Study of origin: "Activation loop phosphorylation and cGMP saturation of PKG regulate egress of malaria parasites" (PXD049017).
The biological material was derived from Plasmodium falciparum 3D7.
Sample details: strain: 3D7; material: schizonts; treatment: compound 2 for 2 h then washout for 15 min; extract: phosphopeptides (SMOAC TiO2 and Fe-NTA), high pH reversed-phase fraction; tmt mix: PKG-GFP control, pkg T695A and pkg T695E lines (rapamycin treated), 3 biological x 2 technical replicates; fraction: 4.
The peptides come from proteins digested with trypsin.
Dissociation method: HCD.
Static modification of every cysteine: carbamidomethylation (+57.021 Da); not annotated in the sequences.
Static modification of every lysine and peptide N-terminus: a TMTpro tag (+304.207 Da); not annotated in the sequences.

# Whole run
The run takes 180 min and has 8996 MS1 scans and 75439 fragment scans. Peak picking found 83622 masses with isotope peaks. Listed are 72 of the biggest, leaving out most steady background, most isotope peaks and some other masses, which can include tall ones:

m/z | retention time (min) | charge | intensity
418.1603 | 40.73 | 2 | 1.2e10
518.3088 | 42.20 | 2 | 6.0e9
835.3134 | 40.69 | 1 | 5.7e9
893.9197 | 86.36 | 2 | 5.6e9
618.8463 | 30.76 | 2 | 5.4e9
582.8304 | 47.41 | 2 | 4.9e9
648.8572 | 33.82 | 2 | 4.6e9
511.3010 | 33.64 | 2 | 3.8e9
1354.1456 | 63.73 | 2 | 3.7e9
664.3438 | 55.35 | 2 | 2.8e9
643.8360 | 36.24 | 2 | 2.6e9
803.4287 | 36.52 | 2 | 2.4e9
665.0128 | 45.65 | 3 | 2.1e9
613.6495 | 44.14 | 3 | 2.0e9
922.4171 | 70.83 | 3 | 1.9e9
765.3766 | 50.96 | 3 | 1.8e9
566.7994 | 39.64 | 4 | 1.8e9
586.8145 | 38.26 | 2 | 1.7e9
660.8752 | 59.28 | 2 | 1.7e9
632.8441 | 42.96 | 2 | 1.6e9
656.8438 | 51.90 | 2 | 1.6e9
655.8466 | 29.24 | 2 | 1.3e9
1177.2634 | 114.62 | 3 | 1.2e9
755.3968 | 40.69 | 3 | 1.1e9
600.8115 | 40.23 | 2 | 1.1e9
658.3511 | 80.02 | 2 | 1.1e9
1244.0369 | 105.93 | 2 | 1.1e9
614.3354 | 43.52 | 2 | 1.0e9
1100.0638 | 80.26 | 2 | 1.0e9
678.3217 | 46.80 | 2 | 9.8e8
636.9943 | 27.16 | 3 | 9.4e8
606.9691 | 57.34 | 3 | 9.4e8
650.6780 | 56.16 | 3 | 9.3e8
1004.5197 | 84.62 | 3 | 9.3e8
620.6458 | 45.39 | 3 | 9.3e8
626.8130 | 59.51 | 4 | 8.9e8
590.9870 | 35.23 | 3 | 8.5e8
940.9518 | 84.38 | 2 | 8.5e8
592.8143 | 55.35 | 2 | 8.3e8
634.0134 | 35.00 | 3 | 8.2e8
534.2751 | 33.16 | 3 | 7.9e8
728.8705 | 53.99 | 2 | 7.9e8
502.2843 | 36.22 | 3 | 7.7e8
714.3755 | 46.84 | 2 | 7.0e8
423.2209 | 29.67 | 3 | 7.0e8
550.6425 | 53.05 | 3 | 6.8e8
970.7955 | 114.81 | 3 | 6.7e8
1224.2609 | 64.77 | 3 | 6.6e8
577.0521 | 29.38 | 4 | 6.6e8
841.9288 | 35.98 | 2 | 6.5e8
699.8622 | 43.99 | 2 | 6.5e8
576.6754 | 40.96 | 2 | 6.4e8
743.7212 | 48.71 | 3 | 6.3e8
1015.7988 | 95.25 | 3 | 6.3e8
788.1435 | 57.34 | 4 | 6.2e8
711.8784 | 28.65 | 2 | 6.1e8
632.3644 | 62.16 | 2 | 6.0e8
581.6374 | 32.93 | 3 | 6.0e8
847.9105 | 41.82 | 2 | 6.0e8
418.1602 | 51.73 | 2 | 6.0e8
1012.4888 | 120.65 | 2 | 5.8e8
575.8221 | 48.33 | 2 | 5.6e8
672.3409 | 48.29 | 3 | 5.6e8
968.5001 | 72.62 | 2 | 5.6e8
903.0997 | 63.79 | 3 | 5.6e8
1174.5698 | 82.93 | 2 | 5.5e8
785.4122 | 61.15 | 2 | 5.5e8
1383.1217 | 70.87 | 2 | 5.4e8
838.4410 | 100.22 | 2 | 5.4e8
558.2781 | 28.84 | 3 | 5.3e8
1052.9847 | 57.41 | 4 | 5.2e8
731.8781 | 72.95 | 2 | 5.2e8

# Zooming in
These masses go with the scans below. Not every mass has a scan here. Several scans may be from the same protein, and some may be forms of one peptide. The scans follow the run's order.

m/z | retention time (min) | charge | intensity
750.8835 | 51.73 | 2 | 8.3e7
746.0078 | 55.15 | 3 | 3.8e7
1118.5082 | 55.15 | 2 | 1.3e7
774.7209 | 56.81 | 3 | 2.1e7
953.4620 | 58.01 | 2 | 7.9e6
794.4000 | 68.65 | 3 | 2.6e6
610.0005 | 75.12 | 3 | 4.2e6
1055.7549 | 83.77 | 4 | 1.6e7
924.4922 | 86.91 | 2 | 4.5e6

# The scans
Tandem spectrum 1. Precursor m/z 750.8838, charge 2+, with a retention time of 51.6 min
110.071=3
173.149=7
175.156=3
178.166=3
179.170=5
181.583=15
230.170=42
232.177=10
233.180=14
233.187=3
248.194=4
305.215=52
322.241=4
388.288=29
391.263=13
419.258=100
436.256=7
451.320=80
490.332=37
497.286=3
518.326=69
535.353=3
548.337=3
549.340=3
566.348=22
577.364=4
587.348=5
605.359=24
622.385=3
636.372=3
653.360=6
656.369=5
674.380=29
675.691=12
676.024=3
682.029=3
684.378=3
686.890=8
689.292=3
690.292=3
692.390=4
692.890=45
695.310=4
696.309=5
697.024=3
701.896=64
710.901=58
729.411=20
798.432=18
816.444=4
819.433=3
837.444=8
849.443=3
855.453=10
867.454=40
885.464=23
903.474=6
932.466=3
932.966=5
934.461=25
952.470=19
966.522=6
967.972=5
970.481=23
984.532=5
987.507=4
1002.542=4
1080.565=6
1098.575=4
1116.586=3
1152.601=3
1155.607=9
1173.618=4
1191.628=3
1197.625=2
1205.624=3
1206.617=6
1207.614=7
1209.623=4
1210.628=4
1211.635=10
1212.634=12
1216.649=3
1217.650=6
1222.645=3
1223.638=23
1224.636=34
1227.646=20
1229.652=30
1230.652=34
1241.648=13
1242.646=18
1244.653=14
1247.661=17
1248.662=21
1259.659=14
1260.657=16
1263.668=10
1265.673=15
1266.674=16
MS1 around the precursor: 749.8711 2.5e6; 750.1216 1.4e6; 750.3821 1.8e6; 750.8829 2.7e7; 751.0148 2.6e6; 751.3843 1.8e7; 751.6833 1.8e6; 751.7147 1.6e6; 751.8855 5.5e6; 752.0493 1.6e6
Assignment: NVSS[Phospho]YDK
Assignment confidence: 0.90
Not ruled out: NVS[Phospho]SYDK (confidence 0.05)
The fragments leave the site open.
Identified fragments under the best match:
intact tag 305.215
a1 391.263
b1 419.258
y1 451.320
a2 490.332
b2 518.326
y2-18 548.337
y2 566.348
a3 577.364
b3-18 587.348
b3 605.359
b4-98 674.380
prec-98^2 701.896
y3 729.411
y4-98 798.432
b5-98 837.444
y5-98 885.464
b6-98 952.470
y6-98 984.532

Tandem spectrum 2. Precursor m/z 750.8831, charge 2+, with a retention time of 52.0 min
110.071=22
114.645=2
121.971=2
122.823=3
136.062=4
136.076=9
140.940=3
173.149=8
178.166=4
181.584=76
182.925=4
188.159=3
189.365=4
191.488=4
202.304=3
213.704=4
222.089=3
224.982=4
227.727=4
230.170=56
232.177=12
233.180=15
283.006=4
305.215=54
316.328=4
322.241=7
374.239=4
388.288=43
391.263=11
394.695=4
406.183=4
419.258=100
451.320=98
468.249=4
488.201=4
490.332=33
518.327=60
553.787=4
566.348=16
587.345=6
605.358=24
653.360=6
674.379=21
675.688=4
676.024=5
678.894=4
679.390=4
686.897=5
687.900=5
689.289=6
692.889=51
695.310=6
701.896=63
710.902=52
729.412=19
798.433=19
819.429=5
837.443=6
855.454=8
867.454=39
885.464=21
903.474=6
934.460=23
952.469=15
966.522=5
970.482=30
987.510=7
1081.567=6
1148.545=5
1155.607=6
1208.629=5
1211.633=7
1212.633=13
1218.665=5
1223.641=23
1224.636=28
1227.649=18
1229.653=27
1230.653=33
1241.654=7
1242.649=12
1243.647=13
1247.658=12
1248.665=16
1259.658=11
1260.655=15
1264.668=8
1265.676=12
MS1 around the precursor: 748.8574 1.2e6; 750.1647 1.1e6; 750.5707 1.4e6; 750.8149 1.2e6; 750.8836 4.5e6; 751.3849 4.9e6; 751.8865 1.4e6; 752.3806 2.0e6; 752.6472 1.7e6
Same precursor as scan 1 and at about the same time. The peaks in common include scan 1's b1, b2, b3, y1, y2 and y3.
Assignment: NVSS[Phospho]YDK
Assignment confidence: 0.99
Identified fragments:
imm. Y 136.076
intact tag 305.215
a1 391.263
b1 419.258
y1 451.320
a2 490.332
b2 518.327
y2 566.348
b3-18 587.345
b3 605.358
b4-98 674.379
prec-98^2 701.896
y3 729.412
y4-98 798.433
b5-98 837.443
y5-98 885.464
b6-98 952.469

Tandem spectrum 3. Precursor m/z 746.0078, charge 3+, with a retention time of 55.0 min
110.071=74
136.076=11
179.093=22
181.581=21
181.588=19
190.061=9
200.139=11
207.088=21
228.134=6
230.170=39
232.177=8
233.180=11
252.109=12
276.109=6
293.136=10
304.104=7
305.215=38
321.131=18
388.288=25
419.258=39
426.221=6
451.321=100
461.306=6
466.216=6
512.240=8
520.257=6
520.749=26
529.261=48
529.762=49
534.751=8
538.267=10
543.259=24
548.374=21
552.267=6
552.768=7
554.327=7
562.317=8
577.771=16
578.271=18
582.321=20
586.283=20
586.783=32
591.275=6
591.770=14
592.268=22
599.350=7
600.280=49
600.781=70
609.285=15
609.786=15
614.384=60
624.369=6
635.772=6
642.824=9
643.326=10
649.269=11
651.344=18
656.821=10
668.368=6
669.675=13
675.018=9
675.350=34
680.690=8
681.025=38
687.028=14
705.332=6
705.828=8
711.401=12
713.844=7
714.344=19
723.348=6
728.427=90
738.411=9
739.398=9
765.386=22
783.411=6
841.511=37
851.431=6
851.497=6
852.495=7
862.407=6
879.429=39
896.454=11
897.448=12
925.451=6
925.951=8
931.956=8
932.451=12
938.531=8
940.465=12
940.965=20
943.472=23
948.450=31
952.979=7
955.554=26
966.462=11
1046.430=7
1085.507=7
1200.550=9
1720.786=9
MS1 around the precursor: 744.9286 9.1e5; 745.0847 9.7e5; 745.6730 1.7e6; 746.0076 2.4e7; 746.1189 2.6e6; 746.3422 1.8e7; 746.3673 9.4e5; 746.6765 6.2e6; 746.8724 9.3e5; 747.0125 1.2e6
Assignment: NYS[Phospho]NNS[Phospho]HNINYK
Assignment confidence: 0.99
Identified fragments:
imm. H 110.071
imm. Y 136.076
intact tag 305.215
b1 419.258
y1 451.321
a2 554.327
b2 582.321
y2 614.384
b8-98^2 649.269
b3-98 651.344
y3-17 711.401
y3 728.427
b4-98 765.386
y4 841.511
b5-98 879.429
y5-17 938.531
y5 955.554
b6-98 1046.430

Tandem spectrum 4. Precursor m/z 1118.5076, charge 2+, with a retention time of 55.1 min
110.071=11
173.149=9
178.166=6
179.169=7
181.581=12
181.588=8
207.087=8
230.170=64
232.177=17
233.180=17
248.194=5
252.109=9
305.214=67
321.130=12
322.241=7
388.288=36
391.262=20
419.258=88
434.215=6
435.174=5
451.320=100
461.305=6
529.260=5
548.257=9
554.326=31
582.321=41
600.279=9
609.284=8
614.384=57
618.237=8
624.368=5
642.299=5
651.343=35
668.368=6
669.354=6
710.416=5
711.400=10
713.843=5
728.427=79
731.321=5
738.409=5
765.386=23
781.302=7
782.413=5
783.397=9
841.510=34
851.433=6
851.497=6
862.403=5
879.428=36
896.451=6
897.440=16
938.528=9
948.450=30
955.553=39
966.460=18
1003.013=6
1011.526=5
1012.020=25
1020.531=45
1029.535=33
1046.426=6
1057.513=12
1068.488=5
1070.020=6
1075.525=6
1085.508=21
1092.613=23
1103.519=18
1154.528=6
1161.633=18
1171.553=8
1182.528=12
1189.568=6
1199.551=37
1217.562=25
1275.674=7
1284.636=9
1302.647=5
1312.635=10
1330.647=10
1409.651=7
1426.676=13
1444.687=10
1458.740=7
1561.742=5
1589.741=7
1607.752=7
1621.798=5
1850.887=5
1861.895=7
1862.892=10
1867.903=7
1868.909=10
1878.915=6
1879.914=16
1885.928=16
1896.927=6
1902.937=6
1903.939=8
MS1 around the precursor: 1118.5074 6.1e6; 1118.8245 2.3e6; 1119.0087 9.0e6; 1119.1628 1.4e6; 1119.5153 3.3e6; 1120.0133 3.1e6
The same neutral mass as scan 3, in a different charge state and at about the same time. The peaks in common include that scan's b1, b2, y1, y2, y3, y4 and y5.
Assignment: NYS[Phospho]NNS[Phospho]HNINYK
Assignment confidence: 0.99
Identified fragments:
imm. H 110.071
internal-HN 252.109
intact tag 305.214
a1 391.262
b1 419.258
y1 451.320
a2 554.326
b2 582.321
y2 614.384
b3-98 651.343
y3-18 710.416
y3-17 711.400
y3 728.427
b4-98 765.386
y4 841.510
b5-98 879.428
y5-17 938.528
y5 955.553
b6-98 1046.426
y6 1092.613
y7-98 1161.633
y8-98 1275.674

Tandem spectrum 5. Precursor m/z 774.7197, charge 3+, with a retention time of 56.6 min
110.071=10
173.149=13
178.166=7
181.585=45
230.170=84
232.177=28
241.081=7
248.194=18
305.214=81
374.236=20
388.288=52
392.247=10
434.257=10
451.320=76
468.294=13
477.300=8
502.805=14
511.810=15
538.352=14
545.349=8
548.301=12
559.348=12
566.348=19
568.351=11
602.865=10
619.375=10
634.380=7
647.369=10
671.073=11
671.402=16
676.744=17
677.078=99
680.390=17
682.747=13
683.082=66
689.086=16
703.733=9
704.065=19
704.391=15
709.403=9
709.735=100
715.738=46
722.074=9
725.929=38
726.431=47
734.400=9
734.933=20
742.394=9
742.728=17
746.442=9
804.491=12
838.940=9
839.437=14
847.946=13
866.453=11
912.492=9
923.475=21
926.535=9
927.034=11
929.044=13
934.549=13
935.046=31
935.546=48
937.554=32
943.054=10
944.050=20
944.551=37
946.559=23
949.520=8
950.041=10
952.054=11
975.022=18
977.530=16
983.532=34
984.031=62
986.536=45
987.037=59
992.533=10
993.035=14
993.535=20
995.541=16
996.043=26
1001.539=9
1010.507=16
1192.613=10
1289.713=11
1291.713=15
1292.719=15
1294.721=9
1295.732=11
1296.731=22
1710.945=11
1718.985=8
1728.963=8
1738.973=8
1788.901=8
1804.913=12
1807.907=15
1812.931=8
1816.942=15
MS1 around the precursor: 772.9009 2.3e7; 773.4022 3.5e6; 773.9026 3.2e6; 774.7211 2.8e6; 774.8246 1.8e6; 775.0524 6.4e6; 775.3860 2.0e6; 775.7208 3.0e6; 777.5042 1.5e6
Assignment: no confident match

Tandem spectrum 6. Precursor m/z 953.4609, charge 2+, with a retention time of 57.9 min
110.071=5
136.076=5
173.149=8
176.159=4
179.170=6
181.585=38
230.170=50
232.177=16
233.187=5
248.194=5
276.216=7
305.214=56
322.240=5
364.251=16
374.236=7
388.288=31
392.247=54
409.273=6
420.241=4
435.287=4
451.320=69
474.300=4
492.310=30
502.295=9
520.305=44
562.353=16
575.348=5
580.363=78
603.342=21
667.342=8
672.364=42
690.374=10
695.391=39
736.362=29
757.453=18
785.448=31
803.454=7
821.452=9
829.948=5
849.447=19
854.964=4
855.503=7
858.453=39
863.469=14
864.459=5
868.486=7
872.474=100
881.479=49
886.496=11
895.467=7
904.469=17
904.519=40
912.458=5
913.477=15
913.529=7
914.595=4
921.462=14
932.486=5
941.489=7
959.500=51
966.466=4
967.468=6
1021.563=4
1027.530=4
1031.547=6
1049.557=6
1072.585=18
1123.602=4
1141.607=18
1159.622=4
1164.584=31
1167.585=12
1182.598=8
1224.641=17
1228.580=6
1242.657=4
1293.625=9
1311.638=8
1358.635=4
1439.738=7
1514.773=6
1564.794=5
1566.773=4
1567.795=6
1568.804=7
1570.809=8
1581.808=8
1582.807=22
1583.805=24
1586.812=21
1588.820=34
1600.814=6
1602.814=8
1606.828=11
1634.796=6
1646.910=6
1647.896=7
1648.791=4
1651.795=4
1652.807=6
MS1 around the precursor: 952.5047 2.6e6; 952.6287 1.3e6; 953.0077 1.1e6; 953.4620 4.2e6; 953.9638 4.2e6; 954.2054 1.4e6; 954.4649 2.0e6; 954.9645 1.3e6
Assignment: SQM[Oxidation]S[Phospho]ITYDEK
Assignment confidence: 0.99
Identified fragments:
imm. Y 136.076
intact tag 305.214
a1 364.251
b1 392.247
y1 451.320
a2 492.310
b2-18 502.295
b2 520.305
y2-18 562.353
y2 580.363
b3-64 603.342
b3 667.342
y3 695.391
b4-98 736.362
b5-98 849.447
y4 858.453
prec-98^2 904.469
prec-64^2 921.462
y5-18 941.489
y5 959.500
y6 1072.585
y7-98 1141.607
b8-98 1228.580

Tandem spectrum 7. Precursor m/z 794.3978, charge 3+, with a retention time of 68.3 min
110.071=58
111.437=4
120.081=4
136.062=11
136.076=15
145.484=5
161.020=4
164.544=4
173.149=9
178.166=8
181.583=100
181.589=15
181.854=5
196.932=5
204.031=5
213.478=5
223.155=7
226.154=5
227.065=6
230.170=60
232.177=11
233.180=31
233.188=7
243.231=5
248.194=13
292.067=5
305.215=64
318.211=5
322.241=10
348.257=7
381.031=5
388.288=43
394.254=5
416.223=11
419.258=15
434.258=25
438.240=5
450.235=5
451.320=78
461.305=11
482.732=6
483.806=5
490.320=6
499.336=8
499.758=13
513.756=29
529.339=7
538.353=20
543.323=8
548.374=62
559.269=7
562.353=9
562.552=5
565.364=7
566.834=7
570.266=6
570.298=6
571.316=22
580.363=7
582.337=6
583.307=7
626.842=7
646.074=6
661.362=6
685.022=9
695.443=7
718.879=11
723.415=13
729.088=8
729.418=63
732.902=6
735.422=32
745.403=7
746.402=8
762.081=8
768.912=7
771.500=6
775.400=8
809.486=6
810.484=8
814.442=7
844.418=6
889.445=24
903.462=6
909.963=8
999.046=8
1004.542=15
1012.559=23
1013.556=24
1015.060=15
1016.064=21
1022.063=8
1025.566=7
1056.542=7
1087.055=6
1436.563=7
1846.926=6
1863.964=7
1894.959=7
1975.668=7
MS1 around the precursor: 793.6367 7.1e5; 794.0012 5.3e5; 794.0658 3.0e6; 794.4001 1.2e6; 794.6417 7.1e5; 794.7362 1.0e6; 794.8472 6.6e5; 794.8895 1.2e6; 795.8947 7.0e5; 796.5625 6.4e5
Assignment: no confident match

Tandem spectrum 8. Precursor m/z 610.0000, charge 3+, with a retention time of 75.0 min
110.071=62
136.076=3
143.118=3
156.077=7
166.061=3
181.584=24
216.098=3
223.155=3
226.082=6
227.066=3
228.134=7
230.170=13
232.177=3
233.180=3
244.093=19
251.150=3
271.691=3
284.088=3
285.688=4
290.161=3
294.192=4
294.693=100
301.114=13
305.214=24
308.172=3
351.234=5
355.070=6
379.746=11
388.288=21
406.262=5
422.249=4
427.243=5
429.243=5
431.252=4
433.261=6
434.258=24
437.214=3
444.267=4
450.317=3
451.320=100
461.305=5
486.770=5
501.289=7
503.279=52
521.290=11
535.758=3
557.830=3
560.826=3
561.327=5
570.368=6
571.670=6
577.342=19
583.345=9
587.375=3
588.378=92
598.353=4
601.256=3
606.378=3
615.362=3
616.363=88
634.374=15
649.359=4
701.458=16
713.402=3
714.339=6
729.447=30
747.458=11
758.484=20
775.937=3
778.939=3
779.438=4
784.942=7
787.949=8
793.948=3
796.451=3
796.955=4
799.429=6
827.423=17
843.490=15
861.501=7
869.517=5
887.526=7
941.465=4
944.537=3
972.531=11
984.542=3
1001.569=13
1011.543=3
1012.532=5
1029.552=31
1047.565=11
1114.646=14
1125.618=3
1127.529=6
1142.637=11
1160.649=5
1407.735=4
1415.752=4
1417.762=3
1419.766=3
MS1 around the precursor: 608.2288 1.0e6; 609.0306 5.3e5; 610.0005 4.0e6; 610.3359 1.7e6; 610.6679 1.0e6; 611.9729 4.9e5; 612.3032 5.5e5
Assignment: ES[Phospho]IINEGIHK
Assignment confidence: 0.99
Identified fragments:
imm. H 110.071
internal-NE-28 216.098
internal-IH-28 223.155
internal-NE-18 226.082
internal-IN 228.134
internal-NE 244.093
internal-IH 251.150
y2^2 294.693
internal-NEG 301.114
intact tag 305.214
internal-GIH 308.172
y3^2 351.234
y4^2 379.746
a1 406.262
b1 434.258
internal-EGIH 437.214
y5^2 444.267
y1 451.320
y6^2 501.289
b2-98 503.279
y7^2 557.830
y2-18 570.368
prec-98^3 577.342
y2 588.378
b2 601.256
b3-98 616.363
y3 701.458
b3 714.339
b4-98 729.447
y4 758.484
a4 799.429
b4 827.423
b5-98 843.490
y5-18 869.517
y5 887.526
b5 941.465
b6-98 972.531
y6-17 984.542
y6 1001.569
b7-98 1029.552
y7 1114.646
b7 1127.529
b8-98 1142.637

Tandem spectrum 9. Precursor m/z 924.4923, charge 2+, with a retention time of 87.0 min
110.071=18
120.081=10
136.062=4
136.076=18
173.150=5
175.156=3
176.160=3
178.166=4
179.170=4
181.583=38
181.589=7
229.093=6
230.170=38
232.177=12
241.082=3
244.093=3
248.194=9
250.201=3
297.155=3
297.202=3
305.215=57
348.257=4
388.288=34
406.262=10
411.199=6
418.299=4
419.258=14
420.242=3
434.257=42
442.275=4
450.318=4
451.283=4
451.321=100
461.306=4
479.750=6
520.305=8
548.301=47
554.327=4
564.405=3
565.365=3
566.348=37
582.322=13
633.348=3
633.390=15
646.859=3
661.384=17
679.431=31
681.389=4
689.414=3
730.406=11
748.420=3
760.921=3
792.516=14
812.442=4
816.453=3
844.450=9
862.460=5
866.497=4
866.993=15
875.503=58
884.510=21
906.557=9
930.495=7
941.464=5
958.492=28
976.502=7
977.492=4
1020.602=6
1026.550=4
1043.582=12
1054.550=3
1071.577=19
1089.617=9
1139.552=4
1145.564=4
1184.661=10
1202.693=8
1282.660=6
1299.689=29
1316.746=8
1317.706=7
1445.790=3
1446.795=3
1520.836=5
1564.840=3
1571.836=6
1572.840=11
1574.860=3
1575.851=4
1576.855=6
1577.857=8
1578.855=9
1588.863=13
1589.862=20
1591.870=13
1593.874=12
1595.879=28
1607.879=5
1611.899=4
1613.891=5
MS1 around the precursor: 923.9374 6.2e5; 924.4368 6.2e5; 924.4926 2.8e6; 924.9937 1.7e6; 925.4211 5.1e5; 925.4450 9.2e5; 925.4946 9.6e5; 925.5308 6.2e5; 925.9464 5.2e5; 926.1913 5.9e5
Assignment: ENIS[Phospho]NNILDK
Assignment confidence: 0.99
Identified fragments:
internal-NN 229.093
intact tag 305.215
a1 406.262
b1 434.257
y1 451.321
a2 520.305
b2 548.301
y2 566.348
a3 633.390
b3 661.384
y3 679.431
b4-98 730.406
y4 792.516
b5-98 844.450
prec-98^2 875.503
y5 906.557
b6-98 958.492
y6 1020.602
b7-98 1071.577
y7-98 1089.617
b8-98 1184.661
b9-98 1299.689
y9-98 1316.746

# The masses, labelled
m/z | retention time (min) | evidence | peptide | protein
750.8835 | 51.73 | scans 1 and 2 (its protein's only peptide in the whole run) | NVSS[Phospho]YDK | Peptidyl-prolyl cis-trans isomerase (Q8ILM0) (rests on one peptide)
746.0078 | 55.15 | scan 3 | NYS[Phospho]NNS[Phospho]HNINYK | CCAAT-box DNA binding protein subunit B (Q8IBC1)
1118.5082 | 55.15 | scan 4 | NYS[Phospho]NNS[Phospho]HNINYK | CCAAT-box DNA binding protein subunit B (Q8IBC1)
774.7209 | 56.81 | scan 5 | unknown | -
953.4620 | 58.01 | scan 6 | SQM[Oxidation]S[Phospho]ITYDEK | CCAAT-box DNA binding protein subunit B (Q8IBC1)
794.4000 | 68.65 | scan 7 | unknown | -
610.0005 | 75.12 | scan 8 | ES[Phospho]IINEGIHK | CCAAT-box DNA binding protein subunit B (Q8IBC1)
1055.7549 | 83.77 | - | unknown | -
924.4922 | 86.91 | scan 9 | ENIS[Phospho]NNILDK | CCAAT-box DNA binding protein subunit B (Q8IBC1)

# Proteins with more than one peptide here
- Scans 3, 4, 6, 8 and 9: 4 peptides of CCAAT-box DNA binding protein subunit B (PF3D7_0829000, Q8IBC1). These scans cover residues 124-133, 1096-1107, 1553-1562 and 1733-1742 of its 1907 residues.